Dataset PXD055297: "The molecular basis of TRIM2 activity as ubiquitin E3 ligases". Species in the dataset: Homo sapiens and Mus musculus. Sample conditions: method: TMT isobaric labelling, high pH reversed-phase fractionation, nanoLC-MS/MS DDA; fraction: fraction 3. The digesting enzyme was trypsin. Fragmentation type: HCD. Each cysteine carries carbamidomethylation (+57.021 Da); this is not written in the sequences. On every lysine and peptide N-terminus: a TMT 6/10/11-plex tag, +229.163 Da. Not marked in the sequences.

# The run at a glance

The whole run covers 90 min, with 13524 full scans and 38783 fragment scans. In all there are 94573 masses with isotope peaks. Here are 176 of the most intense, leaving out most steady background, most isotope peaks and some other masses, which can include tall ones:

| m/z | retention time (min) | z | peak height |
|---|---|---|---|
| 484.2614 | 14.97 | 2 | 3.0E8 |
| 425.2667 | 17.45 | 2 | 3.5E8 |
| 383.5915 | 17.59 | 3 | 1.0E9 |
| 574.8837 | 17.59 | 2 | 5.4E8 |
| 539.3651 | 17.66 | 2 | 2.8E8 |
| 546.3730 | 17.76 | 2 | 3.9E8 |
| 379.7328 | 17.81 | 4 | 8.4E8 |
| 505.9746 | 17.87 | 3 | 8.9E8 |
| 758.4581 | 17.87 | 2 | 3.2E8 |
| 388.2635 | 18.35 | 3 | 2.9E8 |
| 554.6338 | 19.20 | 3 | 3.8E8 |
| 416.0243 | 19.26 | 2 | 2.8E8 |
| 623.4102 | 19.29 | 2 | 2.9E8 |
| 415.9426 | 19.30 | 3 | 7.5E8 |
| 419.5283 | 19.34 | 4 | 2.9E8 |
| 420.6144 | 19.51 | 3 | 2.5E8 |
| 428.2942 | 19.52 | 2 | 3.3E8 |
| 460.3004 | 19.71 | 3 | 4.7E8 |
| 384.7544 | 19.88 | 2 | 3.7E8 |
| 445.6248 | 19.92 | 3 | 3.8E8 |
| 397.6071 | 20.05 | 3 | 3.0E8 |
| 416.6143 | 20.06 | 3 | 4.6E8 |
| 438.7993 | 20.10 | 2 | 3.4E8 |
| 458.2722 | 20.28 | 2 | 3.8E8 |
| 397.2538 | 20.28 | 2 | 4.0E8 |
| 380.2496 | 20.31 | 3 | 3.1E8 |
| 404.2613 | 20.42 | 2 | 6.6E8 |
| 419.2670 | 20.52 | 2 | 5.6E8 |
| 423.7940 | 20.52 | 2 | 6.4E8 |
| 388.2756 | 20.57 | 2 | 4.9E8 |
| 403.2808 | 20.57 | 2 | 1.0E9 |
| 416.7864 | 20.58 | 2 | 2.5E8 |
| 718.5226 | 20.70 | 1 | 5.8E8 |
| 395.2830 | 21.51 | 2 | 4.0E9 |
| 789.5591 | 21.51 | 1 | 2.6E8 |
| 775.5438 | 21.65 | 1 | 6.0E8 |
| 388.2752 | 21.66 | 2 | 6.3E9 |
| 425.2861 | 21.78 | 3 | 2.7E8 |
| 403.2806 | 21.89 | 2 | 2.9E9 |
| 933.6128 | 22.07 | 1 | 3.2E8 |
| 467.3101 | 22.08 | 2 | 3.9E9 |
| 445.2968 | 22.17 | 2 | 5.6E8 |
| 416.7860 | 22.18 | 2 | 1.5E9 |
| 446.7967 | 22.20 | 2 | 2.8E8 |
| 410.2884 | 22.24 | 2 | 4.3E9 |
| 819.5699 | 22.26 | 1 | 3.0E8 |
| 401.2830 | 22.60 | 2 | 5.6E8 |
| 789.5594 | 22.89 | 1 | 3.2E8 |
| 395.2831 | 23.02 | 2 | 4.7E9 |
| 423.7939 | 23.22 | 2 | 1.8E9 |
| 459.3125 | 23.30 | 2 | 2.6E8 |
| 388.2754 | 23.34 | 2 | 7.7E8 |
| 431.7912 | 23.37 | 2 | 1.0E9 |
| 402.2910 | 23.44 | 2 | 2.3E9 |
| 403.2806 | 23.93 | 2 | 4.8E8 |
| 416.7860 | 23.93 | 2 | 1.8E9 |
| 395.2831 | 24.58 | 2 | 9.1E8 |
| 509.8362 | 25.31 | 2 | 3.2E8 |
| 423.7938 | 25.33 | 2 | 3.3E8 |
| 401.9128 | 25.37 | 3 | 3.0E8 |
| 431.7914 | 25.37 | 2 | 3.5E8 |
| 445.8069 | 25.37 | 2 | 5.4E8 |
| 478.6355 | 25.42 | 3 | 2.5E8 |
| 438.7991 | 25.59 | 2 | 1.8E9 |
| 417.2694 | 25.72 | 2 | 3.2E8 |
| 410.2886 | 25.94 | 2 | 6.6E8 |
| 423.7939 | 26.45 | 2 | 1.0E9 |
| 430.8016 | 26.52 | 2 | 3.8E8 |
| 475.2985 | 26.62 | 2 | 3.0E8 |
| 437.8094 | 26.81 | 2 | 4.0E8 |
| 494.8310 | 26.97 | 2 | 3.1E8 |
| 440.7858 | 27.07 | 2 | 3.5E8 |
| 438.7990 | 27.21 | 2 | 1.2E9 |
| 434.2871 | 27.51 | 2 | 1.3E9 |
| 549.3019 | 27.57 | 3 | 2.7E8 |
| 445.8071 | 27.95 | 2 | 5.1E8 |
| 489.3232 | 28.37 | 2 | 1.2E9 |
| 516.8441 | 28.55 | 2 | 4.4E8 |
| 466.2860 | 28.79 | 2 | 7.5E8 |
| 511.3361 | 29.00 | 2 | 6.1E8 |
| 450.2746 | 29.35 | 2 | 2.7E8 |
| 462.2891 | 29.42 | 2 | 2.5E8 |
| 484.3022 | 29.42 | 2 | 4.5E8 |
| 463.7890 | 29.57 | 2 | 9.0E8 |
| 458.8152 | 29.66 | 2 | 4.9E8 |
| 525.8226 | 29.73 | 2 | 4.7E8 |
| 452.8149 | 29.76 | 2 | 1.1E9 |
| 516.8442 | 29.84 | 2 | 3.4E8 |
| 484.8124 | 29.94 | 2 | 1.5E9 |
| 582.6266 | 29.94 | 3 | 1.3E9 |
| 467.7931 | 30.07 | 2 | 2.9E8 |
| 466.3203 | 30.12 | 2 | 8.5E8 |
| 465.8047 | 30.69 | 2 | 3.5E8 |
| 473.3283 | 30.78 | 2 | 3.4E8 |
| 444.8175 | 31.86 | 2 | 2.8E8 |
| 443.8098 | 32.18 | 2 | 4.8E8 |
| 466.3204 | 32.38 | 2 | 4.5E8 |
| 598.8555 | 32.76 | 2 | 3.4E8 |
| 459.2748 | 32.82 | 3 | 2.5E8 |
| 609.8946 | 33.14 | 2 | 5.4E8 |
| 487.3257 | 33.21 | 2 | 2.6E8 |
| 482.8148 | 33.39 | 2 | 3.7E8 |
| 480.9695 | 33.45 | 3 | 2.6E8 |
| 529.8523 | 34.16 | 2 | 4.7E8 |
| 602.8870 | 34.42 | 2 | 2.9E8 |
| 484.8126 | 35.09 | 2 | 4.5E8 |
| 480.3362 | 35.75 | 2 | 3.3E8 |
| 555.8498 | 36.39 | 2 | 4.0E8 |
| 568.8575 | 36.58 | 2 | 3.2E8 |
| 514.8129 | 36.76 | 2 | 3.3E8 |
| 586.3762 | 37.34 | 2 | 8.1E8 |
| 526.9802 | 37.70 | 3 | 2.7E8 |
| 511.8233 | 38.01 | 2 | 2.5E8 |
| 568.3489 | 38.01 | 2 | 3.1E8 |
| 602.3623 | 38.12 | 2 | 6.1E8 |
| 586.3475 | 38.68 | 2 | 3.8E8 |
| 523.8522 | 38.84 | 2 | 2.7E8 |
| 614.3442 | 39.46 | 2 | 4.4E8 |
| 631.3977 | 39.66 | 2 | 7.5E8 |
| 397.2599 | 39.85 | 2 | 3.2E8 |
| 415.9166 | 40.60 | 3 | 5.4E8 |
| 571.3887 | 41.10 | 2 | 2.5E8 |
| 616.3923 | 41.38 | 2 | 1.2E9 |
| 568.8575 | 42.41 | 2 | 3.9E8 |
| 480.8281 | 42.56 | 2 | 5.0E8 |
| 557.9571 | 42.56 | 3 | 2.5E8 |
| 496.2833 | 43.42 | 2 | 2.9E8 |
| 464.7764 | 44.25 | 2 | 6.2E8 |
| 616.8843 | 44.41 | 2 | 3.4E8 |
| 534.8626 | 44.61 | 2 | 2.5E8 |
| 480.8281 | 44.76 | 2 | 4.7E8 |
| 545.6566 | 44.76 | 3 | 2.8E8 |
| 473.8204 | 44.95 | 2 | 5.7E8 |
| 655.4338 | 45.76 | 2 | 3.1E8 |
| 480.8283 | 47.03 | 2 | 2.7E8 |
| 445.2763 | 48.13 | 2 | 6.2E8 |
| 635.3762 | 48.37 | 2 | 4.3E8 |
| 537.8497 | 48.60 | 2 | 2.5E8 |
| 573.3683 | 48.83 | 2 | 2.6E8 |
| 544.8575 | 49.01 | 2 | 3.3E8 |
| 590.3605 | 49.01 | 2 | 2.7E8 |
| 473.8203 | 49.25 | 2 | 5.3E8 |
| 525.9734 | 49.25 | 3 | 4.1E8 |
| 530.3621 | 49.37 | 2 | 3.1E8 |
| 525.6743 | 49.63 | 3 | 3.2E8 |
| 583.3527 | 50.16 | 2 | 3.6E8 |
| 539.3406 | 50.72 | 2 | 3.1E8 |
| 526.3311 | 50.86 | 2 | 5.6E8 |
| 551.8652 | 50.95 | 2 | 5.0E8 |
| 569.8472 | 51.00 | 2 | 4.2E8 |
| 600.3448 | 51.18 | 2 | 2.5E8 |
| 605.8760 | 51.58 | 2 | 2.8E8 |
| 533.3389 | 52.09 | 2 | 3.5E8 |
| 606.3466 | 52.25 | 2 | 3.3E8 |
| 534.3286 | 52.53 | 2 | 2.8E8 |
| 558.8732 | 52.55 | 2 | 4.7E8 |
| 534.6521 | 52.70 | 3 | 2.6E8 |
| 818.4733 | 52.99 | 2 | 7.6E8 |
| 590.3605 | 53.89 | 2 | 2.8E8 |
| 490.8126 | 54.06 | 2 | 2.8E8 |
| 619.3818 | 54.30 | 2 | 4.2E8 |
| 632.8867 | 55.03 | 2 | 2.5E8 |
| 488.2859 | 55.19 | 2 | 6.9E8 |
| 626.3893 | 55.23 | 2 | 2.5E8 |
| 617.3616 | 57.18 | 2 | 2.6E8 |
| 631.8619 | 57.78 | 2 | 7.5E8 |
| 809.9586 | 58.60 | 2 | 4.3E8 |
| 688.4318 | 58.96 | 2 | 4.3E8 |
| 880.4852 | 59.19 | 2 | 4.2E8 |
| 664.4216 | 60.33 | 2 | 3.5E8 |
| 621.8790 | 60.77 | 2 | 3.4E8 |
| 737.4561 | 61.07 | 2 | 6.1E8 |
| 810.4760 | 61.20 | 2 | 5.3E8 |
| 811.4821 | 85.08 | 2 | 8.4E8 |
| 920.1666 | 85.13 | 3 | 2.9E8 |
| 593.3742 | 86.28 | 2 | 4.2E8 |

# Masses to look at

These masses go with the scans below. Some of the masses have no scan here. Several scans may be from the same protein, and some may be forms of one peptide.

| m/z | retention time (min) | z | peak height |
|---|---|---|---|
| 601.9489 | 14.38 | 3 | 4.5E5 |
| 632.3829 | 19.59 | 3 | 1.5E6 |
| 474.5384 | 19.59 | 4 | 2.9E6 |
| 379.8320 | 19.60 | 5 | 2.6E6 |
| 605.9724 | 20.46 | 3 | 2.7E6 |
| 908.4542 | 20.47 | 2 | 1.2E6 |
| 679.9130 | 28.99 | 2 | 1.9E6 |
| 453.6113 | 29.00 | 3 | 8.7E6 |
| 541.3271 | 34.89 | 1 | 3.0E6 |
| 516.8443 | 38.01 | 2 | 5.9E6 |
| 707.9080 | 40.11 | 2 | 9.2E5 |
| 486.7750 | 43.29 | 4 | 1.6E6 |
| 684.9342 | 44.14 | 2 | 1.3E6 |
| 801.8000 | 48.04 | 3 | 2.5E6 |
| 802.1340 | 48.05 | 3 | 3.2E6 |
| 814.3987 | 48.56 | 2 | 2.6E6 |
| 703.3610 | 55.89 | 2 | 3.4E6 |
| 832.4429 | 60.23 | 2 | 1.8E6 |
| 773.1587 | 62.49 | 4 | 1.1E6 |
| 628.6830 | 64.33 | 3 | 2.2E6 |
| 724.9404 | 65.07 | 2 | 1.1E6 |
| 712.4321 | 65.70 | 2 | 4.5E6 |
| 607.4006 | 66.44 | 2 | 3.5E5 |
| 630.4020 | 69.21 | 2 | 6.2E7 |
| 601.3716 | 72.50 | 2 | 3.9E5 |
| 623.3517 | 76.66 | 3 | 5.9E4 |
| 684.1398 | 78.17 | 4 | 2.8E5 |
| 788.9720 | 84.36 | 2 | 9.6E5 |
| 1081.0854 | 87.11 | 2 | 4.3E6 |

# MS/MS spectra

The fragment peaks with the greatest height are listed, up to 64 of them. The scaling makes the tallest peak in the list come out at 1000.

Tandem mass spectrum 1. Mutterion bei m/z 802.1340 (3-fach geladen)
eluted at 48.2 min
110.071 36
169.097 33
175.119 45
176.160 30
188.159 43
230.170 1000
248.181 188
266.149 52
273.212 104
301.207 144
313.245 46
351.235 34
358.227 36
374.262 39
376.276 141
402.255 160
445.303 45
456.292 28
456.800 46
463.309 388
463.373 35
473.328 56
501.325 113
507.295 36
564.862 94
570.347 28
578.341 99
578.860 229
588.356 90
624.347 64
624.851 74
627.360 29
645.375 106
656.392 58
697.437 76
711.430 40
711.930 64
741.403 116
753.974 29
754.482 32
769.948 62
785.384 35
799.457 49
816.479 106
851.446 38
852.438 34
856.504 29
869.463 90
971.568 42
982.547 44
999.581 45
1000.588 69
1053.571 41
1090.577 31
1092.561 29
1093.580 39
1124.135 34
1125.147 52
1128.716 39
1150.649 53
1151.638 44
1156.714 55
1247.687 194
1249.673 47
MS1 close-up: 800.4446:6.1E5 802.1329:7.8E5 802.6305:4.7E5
Ranking:
1. ATVSGPGKPPAIQYDSK picked at isotope +1 99%
From: BRD4-interacting chromatin-remodeling complex-associated protein (Bicra, F8VPZ9)
Peak labels:
169.097,int. PA
230.170,whole tag
266.149,int. PPA
273.212,a1
301.207,b1
374.262,a2
376.276,y1
402.255,b2
445.303,y2-H2O
463.309,y2
473.328,a3
501.325,b3
507.295,int. PPAIQ
570.347,b4-H2O
578.341,y3
578.860,b8²⁺
588.356,b4
624.347,y9²⁺
624.851,y9²⁺ isotope
627.360,b5-H2O
645.375,b5
711.430,b11²⁺
711.930,b11²⁺ isotope
741.403,y4
799.457,b7
851.446,y5-H2O
852.438,y5-NH3
869.463,y5
982.547,y6
1053.571,y7
1128.716,a8
1150.649,y8
1156.714,b8
1247.687,y9

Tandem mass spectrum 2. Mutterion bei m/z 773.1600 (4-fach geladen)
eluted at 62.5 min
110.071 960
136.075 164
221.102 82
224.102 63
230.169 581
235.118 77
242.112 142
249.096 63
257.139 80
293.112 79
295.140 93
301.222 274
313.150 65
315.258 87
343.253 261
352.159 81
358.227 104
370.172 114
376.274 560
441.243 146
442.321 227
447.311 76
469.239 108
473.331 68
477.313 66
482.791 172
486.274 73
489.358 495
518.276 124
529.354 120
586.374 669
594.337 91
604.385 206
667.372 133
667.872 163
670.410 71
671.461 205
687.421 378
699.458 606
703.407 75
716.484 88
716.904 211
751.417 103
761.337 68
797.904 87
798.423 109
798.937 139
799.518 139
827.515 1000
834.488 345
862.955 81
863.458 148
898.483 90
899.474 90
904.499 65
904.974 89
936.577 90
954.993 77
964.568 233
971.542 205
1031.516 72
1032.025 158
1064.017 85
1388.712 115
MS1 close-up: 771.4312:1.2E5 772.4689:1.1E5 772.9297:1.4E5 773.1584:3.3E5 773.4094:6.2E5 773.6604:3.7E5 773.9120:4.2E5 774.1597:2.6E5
Ranking:
1. LVSGIQHPGSAGVYETTQHFM(ox)DIK 99%
From: Protein ERGIC-53 (Lman1, Q9D0F3)
Peak labels:
110.071,immonium H
136.075,immonium Y
224.102,int. PGS-H2O
230.169,whole tag
235.118,int. HP
242.112,int. PGS
293.112,int. YE
313.150,int. PGSA
315.258,a1
343.253,b1
370.172,int. PGSAG
376.274,y1
442.321,b2
469.239,int. PGSAGV
482.791,b7²⁺
486.274,y6-CH4SO²⁺
489.358,y2
518.276,y6²⁺
529.354,b3
586.374,b4
594.337,b10-H2O²⁺
604.385,y3
667.372,b12²⁺
667.872,b12²⁺ isotope
671.461,a5
687.421,y4-CH4SO
699.458,b5
716.904,b13²⁺
751.417,y4
799.518,a6
827.515,b6
834.488,y5-CH4SO
862.955,b15²⁺
863.458,b15²⁺ isotope
898.483,y5
904.974,b16-NH3²⁺
936.577,a7
954.993,b17-H2O²⁺
964.568,b7
971.542,y6-CH4SO

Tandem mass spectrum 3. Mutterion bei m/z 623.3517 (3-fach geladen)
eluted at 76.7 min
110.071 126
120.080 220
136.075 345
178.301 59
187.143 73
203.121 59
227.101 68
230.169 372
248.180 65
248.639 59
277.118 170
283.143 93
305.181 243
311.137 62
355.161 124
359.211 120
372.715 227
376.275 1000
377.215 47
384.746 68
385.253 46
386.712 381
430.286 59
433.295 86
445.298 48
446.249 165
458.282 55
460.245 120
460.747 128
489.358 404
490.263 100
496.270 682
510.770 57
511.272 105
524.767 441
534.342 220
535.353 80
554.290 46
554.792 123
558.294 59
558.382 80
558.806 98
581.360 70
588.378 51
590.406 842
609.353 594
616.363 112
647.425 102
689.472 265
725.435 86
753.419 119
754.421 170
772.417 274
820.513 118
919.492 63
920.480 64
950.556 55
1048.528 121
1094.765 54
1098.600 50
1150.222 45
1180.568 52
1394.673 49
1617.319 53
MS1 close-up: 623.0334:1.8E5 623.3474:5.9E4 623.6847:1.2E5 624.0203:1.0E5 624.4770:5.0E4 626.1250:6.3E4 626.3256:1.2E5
Ranking:
1. EHLYFEMVTIK 99%
From: BOS complex subunit NOMO1 (Nomo1, Q6GQT9)
Peak labels:
110.071,immonium H
120.080,immonium F
136.075,immonium Y
230.169,whole tag
248.639,b2²⁺
277.118,int. FE
283.143,int. YF-CO
305.181,b3²⁺
311.137,int. YF
359.211,b1
376.275,y1
386.712,b4²⁺
460.245,b5²⁺
460.747,b5²⁺ isotope
489.358,y2
496.270,b2
524.767,b6²⁺
581.360,a3
590.406,y3
609.353,b3
689.472,y4
772.417,b4
820.513,y5
919.492,b5
1048.528,b6

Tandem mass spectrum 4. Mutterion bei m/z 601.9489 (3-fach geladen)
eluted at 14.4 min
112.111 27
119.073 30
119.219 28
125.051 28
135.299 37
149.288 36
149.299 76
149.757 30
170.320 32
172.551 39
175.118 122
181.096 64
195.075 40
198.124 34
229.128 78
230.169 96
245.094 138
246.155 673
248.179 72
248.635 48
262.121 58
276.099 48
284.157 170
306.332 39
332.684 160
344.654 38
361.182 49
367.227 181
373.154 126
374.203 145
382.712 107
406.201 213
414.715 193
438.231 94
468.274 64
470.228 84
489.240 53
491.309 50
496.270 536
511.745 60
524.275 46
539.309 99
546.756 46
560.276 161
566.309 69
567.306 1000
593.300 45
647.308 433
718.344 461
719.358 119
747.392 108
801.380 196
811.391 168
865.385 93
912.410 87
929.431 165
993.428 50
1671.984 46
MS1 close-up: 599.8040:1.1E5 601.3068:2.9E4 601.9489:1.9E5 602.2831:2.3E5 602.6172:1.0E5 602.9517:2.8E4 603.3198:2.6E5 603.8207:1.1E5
Ranking:
1. HEAPM(ox)QM(ox)ASAQDAR 99%
From: Ras-related protein Rab-3C (Rab3c, P62823)
Peak labels:
175.118,y1
181.096,y3²⁺
229.128,y2-NH3
230.169,whole tag
245.094,int. PM(ox)
246.155,y2
248.635,b2²⁺
276.099,int. M(ox)Q
284.157,b3²⁺
332.684,b4²⁺
361.182,y3
367.227,b1
373.154,int. PM(ox)Q
406.201,b5²⁺
468.274,a2
470.228,b6²⁺
489.240,y4
496.270,b2
539.309,a3
560.276,y5
567.306,b3
647.308,y6
718.344,y7
747.392,b5-CH4SO
801.380,y8-CH4SO
811.391,b5
865.385,y8
993.428,y9

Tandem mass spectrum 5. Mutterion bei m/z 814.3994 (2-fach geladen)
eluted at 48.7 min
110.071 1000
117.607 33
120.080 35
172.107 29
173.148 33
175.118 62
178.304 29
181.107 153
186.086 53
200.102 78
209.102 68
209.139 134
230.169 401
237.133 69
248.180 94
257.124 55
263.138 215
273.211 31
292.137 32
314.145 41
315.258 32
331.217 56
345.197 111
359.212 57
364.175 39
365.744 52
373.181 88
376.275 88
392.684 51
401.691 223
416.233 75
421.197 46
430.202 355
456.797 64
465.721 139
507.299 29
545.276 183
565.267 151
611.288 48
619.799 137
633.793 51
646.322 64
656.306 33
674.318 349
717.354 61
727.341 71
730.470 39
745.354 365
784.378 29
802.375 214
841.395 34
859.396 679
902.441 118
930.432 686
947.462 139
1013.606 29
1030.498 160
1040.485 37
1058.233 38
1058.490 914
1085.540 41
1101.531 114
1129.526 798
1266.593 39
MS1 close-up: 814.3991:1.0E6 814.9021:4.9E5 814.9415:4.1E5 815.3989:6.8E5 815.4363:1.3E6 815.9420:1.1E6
Ranking: no confident match

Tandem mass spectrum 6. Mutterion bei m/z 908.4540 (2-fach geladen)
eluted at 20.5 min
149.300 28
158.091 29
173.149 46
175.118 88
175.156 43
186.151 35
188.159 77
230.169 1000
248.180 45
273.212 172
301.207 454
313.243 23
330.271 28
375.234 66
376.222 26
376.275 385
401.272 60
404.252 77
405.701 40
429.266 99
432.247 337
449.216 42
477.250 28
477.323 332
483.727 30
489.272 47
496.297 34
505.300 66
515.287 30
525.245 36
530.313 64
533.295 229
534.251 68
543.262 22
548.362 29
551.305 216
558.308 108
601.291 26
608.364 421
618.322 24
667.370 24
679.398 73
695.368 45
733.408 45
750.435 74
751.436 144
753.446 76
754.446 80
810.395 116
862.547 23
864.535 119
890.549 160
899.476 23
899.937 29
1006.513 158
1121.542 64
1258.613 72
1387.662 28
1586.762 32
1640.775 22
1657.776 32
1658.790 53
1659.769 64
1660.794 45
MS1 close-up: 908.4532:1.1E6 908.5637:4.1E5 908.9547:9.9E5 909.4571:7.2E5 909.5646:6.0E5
Ranking:
1. AQEHDSSTLNESIR 99%
From: Protein YIPF6 (Yipf6, Q8BR70)
Peak labels:
158.091,y1-NH3
175.118,y1
230.169,whole tag
273.212,a1
301.207,b1
375.234,y3
401.272,a2
429.266,b2
483.727,b7-H2O²⁺
530.313,a3
534.251,b8-H2O²⁺
543.262,b8²⁺
558.308,b3
601.291,y5-NH3
618.322,y5
667.370,a4
695.368,b4
810.395,b5
899.937,precursor-NH3²⁺
1006.513,y9
1121.542,y10
1258.613,y11
1387.662,y12

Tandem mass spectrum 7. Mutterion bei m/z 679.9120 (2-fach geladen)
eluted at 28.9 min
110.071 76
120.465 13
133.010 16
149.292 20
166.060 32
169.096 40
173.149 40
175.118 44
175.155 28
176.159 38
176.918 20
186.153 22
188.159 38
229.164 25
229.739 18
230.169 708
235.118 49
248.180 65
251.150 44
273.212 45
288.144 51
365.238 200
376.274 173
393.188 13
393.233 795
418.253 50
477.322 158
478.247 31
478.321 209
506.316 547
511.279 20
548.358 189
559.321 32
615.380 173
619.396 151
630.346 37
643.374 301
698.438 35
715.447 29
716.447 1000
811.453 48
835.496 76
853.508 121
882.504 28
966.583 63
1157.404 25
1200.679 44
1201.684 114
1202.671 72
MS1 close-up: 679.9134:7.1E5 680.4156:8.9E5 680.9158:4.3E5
Ranking:
1. YIHPAATK 99%
From: RING-type E3 ubiquitin-protein ligase PPIL2 (Ppil2, Q9D787)
Peak labels:
110.071,immonium H
169.096,int. PA
230.169,whole tag
235.118,int. HP
251.150,int. IH
365.238,a1
376.274,y1
393.233,b1
418.253,y6-H2O²⁺
477.322,y2
478.321,a2
506.316,b2
548.358,y3
615.380,a3
619.396,y4
643.374,b3
698.438,y5-H2O
716.447,y5
835.496,y6-H2O
853.508,y6
882.504,b6
966.583,y7

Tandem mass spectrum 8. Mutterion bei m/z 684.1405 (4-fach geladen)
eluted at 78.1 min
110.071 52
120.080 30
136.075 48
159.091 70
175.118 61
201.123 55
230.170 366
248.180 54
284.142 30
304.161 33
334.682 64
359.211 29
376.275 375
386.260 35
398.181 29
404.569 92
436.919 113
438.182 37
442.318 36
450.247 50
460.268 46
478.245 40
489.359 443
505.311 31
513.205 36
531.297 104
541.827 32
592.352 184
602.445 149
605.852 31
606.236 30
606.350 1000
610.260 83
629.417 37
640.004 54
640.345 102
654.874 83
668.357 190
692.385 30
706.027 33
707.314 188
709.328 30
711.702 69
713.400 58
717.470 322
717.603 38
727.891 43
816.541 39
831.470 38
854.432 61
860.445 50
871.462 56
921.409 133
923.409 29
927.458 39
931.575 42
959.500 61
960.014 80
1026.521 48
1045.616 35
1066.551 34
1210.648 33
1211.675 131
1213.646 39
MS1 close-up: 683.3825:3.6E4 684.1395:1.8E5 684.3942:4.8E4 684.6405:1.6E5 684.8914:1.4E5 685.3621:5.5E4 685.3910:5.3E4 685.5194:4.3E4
Ranking:
1. ETAHWKPPPWNDVDILK 99%
From: NADH dehydrogenase [ubiquinone] iron-sulfur protein 2, mitochondrial (Ndufs2, Q91WD5)
Peak labels:
110.071,immonium H
159.091,immonium W
230.170,whole tag
334.682,b4²⁺
359.211,b1
376.275,y1
398.181,int. PWN
404.569,b6³⁺
436.919,b7³⁺
478.245,int. PPPW
489.359,y2
513.205,int. PWND
531.297,b3
602.445,y3
606.350,b6²⁺
610.260,int. PPWND
640.004,b12³⁺
654.874,b7²⁺
668.357,b4
707.314,int. PPPWND
709.328,int. PPWNDV
713.400,y10²⁺
717.470,y4
816.541,y5
854.432,b5
931.575,y6
959.500,b12²⁺
1045.616,y7
1066.551,b14²⁺

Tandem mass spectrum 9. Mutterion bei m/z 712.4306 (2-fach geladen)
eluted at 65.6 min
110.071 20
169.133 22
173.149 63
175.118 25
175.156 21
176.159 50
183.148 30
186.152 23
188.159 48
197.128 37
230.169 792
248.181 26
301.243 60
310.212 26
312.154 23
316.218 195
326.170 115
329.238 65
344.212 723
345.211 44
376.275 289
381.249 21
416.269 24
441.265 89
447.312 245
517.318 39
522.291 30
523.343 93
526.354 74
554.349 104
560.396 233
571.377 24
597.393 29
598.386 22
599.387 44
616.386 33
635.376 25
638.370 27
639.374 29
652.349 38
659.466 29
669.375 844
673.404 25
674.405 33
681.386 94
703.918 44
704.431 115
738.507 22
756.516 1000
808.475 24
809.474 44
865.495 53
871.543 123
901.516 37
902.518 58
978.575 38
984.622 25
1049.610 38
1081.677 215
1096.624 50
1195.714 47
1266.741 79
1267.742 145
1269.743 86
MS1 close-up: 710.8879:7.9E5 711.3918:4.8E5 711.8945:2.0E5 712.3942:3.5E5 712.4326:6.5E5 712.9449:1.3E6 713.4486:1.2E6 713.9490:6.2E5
Ranking:
1. VSTVGIDFK 90%
From: Ras-related protein Rab-3C (Rab3c, P62823) (or a close relative)
Peak labels:
230.169,whole tag
301.243,a1
329.238,b1
376.275,y1
416.269,b2
517.318,b3
523.343,y2
616.386,b4
638.370,y3
673.404,b5
703.918,precursor-NH3²⁺
808.475,y5
901.516,b7

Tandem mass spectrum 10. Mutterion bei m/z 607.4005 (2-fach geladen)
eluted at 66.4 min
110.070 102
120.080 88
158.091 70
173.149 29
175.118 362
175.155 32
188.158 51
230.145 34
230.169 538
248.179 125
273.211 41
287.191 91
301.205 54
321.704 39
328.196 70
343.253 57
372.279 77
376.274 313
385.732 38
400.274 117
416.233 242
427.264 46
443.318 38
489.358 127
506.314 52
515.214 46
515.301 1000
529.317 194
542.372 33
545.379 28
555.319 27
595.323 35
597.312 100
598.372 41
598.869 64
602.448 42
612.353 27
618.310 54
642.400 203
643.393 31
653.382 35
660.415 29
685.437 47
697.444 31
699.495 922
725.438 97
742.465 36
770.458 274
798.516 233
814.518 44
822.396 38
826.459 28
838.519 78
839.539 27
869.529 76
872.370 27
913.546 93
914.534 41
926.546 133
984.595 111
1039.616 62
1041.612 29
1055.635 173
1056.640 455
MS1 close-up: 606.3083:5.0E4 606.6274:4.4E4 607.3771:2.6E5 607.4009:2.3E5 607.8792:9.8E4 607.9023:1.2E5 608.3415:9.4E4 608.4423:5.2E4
Ranking:
1. GLDPLLK 99%
From: DNA excision repair protein ERCC-5 (Ercc5, P35689)
Peak labels:
230.169,whole tag
287.191,b1
372.279,a2
376.274,y1
400.274,b2
489.358,y2
515.301,b3
612.353,b4
697.444,a5
699.495,y4
725.438,b5
814.518,y5
838.519,b6

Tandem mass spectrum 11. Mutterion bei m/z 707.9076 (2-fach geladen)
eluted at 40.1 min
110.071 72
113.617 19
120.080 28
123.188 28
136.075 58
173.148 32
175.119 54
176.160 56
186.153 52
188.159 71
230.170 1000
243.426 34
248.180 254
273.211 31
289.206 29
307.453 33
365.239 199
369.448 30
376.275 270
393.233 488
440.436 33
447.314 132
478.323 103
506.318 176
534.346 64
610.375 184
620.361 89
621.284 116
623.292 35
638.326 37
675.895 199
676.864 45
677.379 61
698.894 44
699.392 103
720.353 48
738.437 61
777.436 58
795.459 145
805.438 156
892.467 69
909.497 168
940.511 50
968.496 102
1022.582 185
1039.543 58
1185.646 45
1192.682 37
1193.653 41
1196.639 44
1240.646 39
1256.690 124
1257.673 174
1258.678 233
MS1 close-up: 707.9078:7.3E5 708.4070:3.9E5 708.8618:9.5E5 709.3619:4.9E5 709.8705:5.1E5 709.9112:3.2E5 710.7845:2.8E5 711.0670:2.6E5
Ranking:
1. YINGQYAK 99%
From: FK506-binding protein 15 (Fkbp15, Q6P9Q6)
Peak labels:
136.075,immonium Y
230.170,whole tag
365.239,a1
376.275,y1
393.233,b1
447.314,y2
478.323,a2
506.318,b2
610.375,y3
620.361,b3
677.379,b4
698.894,precursor-H2O²⁺
699.392,precursor-NH3²⁺
738.437,y4
795.459,y5
805.438,b5
892.467,y6-NH3
909.497,y6
940.511,a6
968.496,b6
1022.582,y7
1039.543,b7

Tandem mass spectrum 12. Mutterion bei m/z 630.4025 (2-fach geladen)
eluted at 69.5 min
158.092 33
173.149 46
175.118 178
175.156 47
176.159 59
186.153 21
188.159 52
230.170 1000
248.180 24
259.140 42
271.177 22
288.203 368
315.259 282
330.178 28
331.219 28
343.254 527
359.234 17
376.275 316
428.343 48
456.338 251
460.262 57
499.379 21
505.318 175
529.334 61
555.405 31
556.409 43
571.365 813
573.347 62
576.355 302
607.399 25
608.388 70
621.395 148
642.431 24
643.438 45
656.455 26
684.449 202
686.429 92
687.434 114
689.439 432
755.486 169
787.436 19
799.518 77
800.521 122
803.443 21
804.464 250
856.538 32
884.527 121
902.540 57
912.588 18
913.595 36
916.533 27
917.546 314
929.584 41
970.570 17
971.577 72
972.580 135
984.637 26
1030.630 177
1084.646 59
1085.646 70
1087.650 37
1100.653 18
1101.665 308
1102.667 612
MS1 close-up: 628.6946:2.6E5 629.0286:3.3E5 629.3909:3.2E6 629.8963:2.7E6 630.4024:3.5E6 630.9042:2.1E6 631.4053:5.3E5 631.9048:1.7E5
Ranking:
1. LLDIAEK 98%
From: Replication factor C subunit 4 (Rfc4, Q99J62)
Peak labels:
230.170,whole tag
315.259,a1
343.254,b1
376.275,y1
428.343,a2
456.338,b2
505.318,y2
571.365,b3
576.355,y3
621.395,precursor-H2O²⁺
656.455,a4
684.449,b4
689.439,y4
755.486,b5
787.436,y5-NH3
804.464,y5
856.538,a6
884.527,b6
917.546,y6

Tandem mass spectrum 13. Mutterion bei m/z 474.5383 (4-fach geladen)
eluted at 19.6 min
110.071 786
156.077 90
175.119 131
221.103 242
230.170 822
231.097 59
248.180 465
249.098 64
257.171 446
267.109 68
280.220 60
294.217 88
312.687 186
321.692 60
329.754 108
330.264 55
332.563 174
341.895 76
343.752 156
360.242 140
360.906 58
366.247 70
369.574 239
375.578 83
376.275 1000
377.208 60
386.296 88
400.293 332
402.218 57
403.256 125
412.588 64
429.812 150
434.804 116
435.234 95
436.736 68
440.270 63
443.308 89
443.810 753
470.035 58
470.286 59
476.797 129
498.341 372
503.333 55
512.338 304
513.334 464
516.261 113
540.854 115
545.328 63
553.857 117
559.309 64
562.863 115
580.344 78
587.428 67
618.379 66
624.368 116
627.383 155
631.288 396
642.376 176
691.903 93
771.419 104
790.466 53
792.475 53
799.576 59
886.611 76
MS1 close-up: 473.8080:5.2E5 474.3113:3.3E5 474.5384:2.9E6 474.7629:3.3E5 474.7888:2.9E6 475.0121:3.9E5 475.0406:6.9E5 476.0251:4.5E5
Ranking:
1. KVLSHTEEHK 99%
From: Very-long-chain (3R)-3-hydroxyacyl-CoA dehydratase 2 (Hacd2, Q9D3B1)
Peak labels:
110.071,immonium H
230.170,whole tag
231.097,int. TE
249.098,int. EH-H2O
257.171,y2²⁺
267.109,int. EH
294.217,b1²⁺
312.687,y3-H2O²⁺
321.692,y3²⁺
341.895,b5³⁺
343.752,b2²⁺
375.578,b6³⁺
376.275,y1
377.208,y4-H2O²⁺
400.293,b3²⁺
434.804,b4-H2O²⁺
436.736,y5²⁺
443.810,b4²⁺
470.035,precursor-H2O⁴⁺
470.286,precursor-NH3⁴⁺
503.333,b5-H2O²⁺
512.338,b5²⁺
513.334,y2
553.857,b6-H2O²⁺
562.863,b6²⁺
587.428,b1
618.379,b7-H2O²⁺
624.368,y3-H2O
627.383,b7²⁺
642.376,y3
691.903,b8²⁺
771.419,y4
799.576,b3
886.611,b4

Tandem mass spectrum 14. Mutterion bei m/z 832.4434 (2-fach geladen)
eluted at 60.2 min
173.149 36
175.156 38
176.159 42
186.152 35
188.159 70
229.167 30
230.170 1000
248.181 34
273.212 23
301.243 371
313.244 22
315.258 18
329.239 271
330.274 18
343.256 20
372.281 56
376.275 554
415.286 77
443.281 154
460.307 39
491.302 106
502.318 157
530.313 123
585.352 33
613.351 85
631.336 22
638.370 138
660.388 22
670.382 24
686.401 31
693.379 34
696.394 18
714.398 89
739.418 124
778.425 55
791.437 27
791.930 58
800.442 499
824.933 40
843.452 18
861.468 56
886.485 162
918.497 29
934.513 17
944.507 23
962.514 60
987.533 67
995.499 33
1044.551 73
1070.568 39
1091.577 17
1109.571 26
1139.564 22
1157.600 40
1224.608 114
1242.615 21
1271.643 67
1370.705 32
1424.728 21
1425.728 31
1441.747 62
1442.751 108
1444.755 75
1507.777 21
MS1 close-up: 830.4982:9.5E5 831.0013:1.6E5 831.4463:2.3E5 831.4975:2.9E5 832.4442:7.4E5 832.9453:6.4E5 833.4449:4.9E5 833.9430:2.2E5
Ranking:
1. VNSM(ox)TFTFDK 99%
From: BOS complex subunit NOMO1 (Nomo1, Q6GQT9)
Peak labels:
230.170,whole tag
301.243,a1
329.239,b1
376.275,y1
415.286,a2
443.281,b2
491.302,y2
502.318,a3
530.313,b3
613.351,b4-CH4SO
638.370,y3
714.398,b5-CH4SO
739.418,y4
800.442,precursor-CH4SO²⁺
861.468,b6-CH4SO
886.485,y5
962.514,b7-CH4SO
987.533,y6
1070.568,y7-CH4SO
1157.600,y8-CH4SO
1224.608,b9-CH4SO
1271.643,y9-CH4SO

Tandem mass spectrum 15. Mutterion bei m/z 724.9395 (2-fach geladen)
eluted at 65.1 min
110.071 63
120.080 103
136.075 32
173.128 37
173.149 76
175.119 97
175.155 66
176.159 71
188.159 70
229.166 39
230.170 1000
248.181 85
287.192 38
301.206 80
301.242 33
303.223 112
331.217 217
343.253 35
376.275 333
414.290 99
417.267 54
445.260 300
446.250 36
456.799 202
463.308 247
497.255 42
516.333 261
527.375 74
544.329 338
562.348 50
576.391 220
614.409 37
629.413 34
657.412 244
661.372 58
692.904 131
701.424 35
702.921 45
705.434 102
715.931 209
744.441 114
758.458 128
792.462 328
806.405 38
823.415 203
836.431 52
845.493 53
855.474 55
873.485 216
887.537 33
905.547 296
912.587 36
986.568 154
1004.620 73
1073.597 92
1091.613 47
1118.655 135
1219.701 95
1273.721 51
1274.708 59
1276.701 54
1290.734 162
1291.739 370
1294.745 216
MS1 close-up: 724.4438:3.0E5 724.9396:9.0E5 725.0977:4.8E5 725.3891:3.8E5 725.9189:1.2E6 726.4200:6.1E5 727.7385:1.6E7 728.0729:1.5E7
Ranking:
1. TNVLSELSK 99%
From: Centrosomal protein POC5 (Poc5, Q9DBS8)
Peak labels:
230.170,whole tag
303.223,a1
331.217,b1
376.275,y1
417.267,a2
445.260,b2
463.308,y2
516.333,a3
544.329,b3
576.391,y3
629.413,a4
657.412,b4
705.434,y4
715.931,precursor-H2O²⁺
744.441,b5
792.462,y5
845.493,a6
855.474,b6-H2O
873.485,b6
887.537,y6-H2O
905.547,y6
986.568,b7
1004.620,y7
1073.597,b8
1118.655,y8

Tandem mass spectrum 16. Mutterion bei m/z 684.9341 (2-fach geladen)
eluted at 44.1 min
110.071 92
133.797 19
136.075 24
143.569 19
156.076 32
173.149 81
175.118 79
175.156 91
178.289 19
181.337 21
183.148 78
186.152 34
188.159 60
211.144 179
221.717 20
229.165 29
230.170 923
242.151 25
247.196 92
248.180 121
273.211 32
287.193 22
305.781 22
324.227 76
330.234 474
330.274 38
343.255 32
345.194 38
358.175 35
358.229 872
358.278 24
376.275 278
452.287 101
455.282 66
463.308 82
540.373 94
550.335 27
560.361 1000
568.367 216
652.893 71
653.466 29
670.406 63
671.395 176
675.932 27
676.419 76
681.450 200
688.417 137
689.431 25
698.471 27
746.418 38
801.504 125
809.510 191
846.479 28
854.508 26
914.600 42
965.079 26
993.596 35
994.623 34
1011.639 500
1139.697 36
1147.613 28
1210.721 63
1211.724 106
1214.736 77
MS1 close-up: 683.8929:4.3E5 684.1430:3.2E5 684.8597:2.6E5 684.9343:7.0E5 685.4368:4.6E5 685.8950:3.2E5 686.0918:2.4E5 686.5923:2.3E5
Ranking:
1. QPLLQPSK 99%
From: BRD4-interacting chromatin-remodeling complex-associated protein (Bicra, F8VPZ9)
Peak labels:
183.148,int. PL-CO
211.144,int. PL
230.170,whole tag
242.151,int. LQ
324.227,int. PLL
330.234,a1
358.229,b1
376.275,y1
452.287,int. PLLQ
455.282,b2
463.308,y2
540.373,a3
560.361,y3
568.367,b3
670.406,y4-H2O
671.395,y4-NH3
675.932,precursor-H2O²⁺
676.419,precursor-NH3²⁺
681.450,b4
688.417,y4
801.504,y5
809.510,b5
993.596,b7
994.623,y7-NH3
1011.639,y7

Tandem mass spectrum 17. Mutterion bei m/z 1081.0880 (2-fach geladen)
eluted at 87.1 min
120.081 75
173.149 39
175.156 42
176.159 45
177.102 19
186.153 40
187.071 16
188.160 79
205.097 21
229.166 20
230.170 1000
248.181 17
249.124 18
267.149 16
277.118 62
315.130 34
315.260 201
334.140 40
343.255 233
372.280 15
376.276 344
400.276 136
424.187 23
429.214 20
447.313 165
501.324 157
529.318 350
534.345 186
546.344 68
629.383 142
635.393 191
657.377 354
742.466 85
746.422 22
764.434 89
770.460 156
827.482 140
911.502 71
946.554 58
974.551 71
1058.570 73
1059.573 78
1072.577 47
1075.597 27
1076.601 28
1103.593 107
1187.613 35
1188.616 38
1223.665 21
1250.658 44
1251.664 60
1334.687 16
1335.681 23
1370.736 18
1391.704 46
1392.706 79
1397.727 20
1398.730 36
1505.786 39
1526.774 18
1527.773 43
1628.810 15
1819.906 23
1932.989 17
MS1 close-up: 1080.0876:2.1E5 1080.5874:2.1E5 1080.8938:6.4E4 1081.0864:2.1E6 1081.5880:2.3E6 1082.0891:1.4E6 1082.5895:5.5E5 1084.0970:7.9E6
Ranking:
1. LGEQLGFEFFETSAK 99%
From: Ras-related protein Rab-3C (Rab3c, P62823)
Peak labels:
120.081,immonium F
177.102,int. GF-CO
187.071,int. GE
205.097,int. GF
230.170,whole tag
249.124,int. FE-CO
277.118,int. FE
315.130,int. GEQ
315.260,a1
334.140,int. GFE
343.255,b1
372.280,a2
376.276,y1
400.276,b2
424.187,int. FEF
447.313,y2
501.324,a3
529.318,b3
534.345,y3
629.383,a4
635.393,y4
657.377,b4
742.466,a5
746.422,y5-H2O
764.434,y5
770.460,b5
827.482,b6
911.502,y6
946.554,a7
974.551,b7
1058.570,y7
1059.573,y7 isotope
1072.577,precursor-NH3²⁺
1075.597,a8
1076.601,a8 isotope
1103.593,b8
1187.613,y8
1188.616,y8 isotope
1250.658,b9
1251.664,b9 isotope
1334.687,y9
1335.681,y9 isotope
1391.704,y10
1397.727,b10
1526.774,b11

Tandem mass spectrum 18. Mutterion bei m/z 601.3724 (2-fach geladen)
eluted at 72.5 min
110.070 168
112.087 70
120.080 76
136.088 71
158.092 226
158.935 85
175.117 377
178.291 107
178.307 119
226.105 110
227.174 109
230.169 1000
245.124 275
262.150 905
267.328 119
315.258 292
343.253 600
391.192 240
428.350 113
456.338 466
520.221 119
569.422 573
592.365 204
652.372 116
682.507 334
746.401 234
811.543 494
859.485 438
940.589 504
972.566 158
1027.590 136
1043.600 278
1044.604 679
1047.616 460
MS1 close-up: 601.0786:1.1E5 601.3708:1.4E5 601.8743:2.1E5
Ranking:
1. LLLLEESR 99%
From: BRD4-interacting chromatin-remodeling complex-associated protein (Bicra, F8VPZ9)
Peak labels:
112.087,immonium R-NH3
158.092,y1-NH3
175.117,y1
227.174,int. LL
230.169,whole tag
245.124,y2-NH3
262.150,y2
315.258,a1
343.253,b1
391.192,y3
456.338,b2
569.422,b3
592.365,precursor-H2O²⁺
682.507,b4
746.401,y6
811.543,b5
859.485,y7
940.589,b6

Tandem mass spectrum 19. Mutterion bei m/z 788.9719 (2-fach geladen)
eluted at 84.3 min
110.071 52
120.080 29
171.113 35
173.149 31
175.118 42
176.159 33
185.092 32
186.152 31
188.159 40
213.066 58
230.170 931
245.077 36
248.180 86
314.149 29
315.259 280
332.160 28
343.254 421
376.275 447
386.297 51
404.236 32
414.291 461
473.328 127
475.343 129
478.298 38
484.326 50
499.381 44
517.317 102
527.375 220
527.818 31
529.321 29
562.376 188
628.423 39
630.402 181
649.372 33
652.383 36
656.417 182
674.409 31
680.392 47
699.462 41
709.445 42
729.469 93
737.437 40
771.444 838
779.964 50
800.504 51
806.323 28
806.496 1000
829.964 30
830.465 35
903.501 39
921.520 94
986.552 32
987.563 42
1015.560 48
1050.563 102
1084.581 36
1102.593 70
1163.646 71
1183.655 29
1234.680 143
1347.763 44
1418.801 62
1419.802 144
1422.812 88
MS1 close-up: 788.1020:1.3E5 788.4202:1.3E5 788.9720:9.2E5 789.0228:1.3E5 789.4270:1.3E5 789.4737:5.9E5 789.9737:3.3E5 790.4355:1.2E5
Ranking:
1. IAIEDPFSVK 99%
From: Terminal uridylyltransferase 4 (Tut4, B2RX14)
Peak labels:
120.080,immonium F
230.170,whole tag
245.077,int. ED
314.149,int. PFS-H2O
315.259,a1
332.160,int. PFS
343.254,b1
376.275,y1
386.297,a2
414.291,b2
475.343,y2
499.381,a3
527.375,b3
562.376,y3
628.423,a4
656.417,b4
709.445,y4
771.444,b5
779.964,precursor-H2O²⁺
806.496,y5
921.520,y6
1015.560,b7
1050.563,y7
1084.581,b8-H2O
1102.593,b8
1163.646,y8
1183.655,b9-H2O
1234.680,y9

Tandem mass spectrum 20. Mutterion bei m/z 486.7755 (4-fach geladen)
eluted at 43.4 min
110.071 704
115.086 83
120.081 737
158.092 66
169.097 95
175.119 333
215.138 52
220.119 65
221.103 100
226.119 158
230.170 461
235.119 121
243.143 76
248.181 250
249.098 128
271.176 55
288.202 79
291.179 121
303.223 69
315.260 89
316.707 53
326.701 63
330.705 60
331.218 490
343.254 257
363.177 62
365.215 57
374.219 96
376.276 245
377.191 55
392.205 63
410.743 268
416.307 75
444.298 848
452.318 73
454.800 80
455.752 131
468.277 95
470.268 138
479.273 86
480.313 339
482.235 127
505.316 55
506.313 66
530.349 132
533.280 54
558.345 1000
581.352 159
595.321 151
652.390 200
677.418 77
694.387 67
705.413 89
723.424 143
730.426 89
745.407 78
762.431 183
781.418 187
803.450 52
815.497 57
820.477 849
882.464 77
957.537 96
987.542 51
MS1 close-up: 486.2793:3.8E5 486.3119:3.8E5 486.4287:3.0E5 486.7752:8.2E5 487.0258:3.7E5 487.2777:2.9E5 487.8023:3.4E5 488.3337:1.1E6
Ranking:
1. TLNFGPQHPAAHGVLR 99%
From: NADH dehydrogenase [ubiquinone] iron-sulfur protein 2, mitochondrial (Ndufs2, Q91WD5)
Peak labels:
110.071,immonium H
120.081,immonium F
158.092,y1-NH3
169.097,int. PA
175.119,y1
226.119,int. PQ
230.170,whole tag
235.119,int. HP
271.176,y2-NH3
288.202,y2
291.179,y5²⁺
303.223,a1
326.701,y6²⁺
331.218,b1
363.177,int. PQH
377.191,int. HPAA
410.743,y8²⁺
416.307,a2
444.298,b2
479.273,y9²⁺
530.349,a3
533.280,int. PAAHGV
558.345,b3
581.352,y5
652.390,y6
677.418,a4
705.413,b4
723.424,y7
745.407,b5-NH3
762.431,b5
803.450,y8-NH3
820.477,y8
957.537,y9
987.542,b7

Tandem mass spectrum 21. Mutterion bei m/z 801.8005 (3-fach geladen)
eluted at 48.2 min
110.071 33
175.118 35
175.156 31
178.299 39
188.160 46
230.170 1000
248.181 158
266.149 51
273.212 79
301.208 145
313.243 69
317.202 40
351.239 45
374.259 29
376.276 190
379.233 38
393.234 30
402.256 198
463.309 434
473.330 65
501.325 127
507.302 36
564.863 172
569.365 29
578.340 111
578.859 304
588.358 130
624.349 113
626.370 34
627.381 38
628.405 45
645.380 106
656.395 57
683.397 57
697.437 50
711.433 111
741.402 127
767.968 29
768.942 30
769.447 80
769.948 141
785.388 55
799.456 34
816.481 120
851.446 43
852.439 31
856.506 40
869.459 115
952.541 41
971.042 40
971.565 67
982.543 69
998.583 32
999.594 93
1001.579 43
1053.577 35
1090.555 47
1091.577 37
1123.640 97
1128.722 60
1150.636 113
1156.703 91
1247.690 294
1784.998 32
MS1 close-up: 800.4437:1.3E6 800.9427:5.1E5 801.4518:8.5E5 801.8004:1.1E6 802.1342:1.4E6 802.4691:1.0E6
Ranking:
1. ATVSGPGKPPAIQYDSK 99%
From: BRD4-interacting chromatin-remodeling complex-associated protein (Bicra, F8VPZ9)
Peak labels:
230.170,whole tag
266.149,int. PPA
273.212,a1
301.208,b1
374.259,a2
376.276,y1
379.233,int. PPAI
402.256,b2
463.309,y2
473.330,a3
501.325,b3
569.365,int. GPGK
578.340,y3
578.859,b8²⁺
588.358,b4
624.349,y9²⁺
627.381,b9²⁺
645.380,b5
711.433,b11²⁺
741.402,y4
767.968,b12²⁺
799.456,b7
851.446,y5-H2O
852.439,y5-NH3
869.459,y5
971.042,b15²⁺
982.543,y6
1001.579,y15²⁺
1053.577,y7
1128.722,a8
1150.636,y8
1156.703,b8
1247.690,y9

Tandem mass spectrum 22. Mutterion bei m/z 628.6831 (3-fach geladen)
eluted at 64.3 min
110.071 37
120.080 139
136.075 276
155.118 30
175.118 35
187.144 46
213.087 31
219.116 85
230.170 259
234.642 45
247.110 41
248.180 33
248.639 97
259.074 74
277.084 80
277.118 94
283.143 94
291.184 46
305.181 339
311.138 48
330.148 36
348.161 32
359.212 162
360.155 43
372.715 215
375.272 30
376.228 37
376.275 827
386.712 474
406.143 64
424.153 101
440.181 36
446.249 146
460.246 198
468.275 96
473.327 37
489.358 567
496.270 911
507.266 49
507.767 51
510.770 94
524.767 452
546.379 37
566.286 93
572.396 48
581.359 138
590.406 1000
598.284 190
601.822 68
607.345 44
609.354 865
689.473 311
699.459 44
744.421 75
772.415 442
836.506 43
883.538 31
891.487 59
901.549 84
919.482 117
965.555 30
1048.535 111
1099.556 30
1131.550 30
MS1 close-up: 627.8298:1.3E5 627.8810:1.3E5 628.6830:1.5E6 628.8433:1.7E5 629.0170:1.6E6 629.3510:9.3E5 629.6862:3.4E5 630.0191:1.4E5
Relative to scan 3, this peptide measures about 15.99 Da heavier. Recurring here: scan 3's b5, b5²⁺, b6, b6²⁺, y1, y2, y3 and y4. Moved by the same mass: scan 3's y5 to 836.506.
Ranking:
1. EHLYFEM(ox)VTIK 99%
From: BOS complex subunit NOMO1 (Nomo1, Q6GQT9)
Peak labels:
110.071,immonium H
120.080,immonium F
136.075,immonium Y
219.116,int. M(ox)V-CO
230.170,whole tag
247.110,int. M(ox)V
248.639,b2²⁺
259.074,int. EM(ox)-H2O
277.084,int. EM(ox)
277.118,int. FE
283.143,int. YF-CO
305.181,b3²⁺
311.138,int. YF
330.148,int. M(ox)VT-H2O
348.161,int. M(ox)VT
359.212,b1
376.275,y1
386.712,b4²⁺
406.143,int. FEM(ox)-H2O
424.153,int. FEM(ox)
440.181,int. YFE
460.246,b5²⁺
468.275,a2
489.358,y2
496.270,b2
524.767,b6²⁺
572.396,y3-H2O
581.359,a3
590.406,y3
598.284,b7²⁺
607.345,precursor-CH4SO³⁺
609.354,b3
689.473,y4
744.421,a4
772.415,b4
836.506,y5
891.487,a5
901.549,y6-CH4SO
919.482,b5
965.555,y6
1048.535,b6

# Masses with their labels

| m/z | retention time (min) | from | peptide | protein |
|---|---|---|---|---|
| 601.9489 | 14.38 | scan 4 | HEAPM(ox)QM(ox)ASAQDAR | Rab3c |
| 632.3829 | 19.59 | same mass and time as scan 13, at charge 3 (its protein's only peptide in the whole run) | KVLSHTEEHK | Hacd2 (rests on one peptide) |
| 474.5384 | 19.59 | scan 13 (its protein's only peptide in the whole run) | KVLSHTEEHK | Hacd2 (rests on one peptide) |
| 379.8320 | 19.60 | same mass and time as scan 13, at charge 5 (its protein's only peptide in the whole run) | KVLSHTEEHK | Hacd2 (rests on one peptide) |
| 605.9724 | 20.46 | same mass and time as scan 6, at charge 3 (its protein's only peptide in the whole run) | AQEHDSSTLNESIR | Yipf6 (rests on one peptide) |
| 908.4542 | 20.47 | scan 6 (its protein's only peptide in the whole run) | AQEHDSSTLNESIR | Yipf6 (rests on one peptide) |
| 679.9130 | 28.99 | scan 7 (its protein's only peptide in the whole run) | YIHPAATK | Ppil2 (rests on one peptide) |
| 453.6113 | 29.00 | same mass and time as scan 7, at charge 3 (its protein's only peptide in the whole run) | YIHPAATK | Ppil2 (rests on one peptide) |
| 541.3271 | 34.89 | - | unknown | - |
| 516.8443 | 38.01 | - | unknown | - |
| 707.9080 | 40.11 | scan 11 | YINGQYAK | Fkbp15 |
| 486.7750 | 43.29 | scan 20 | TLNFGPQHPAAHGVLR | Ndufs2 |
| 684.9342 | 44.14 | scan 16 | QPLLQPSK | Bicra |
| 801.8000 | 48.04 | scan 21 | ATVSGPGKPPAIQYDSK | Bicra |
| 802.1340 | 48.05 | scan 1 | ATVSGPGKPPAIQYDSK picked at isotope +1 | Bicra |
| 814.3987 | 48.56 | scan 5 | unknown | - |
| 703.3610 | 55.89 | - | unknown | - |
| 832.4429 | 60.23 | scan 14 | VNSM(ox)TFTFDK | Nomo1 |
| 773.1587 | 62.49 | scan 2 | LVSGIQHPGSAGVYETTQHFM(ox)DIK | Lman1 |
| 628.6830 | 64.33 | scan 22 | EHLYFEM(ox)VTIK | Nomo1 |
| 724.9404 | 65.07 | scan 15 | TNVLSELSK | Poc5 |
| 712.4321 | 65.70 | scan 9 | VSTVGIDFK | Rab3c (or a close relative) |
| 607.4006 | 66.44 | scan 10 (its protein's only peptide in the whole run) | GLDPLLK | Ercc5 (rests on one peptide) |
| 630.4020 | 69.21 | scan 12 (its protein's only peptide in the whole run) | LLDIAEK | Rfc4 (rests on one peptide) |
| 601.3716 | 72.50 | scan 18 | LLLLEESR | Bicra |
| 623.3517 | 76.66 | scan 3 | EHLYFEMVTIK | Nomo1 |
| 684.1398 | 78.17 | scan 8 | ETAHWKPPPWNDVDILK | Ndufs2 |
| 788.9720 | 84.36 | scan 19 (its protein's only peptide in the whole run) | IAIEDPFSVK | Tut4 (rests on one peptide) |
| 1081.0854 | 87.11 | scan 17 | LGEQLGFEFFETSAK | Rab3c |

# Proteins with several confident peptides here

- Scans 1, 16, 18 and 21: 3 peptides of BRD4-interacting chromatin-remodeling complex-associated protein (Bicra, F8VPZ9). These scans cover residues 1060-1076, 1083-1090 and 1167-1174 of its 1578 residues.
- Scans 3, 14 and 22: 2 peptides of BOS complex subunit NOMO1 (Nomo1, Q6GQT9). These scans cover residues 374-384 and 532-541 of its 1214 residues.
- Scans 4, 9 and 17: 3 peptides of Ras-related protein Rab-3C (Rab3c, P62823). These scans cover residues 3-16, 60-68 and 161-175 of its 227 residues. 1 of the peptides could also come from a close relative.
- Scans 8 and 20: 2 peptides of NADH dehydrogenase [ubiquinone] iron-sulfur protein 2, mitochondrial (Ndufs2, Q91WD5). These scans cover residues 57-73 and 81-96 of its 463 residues.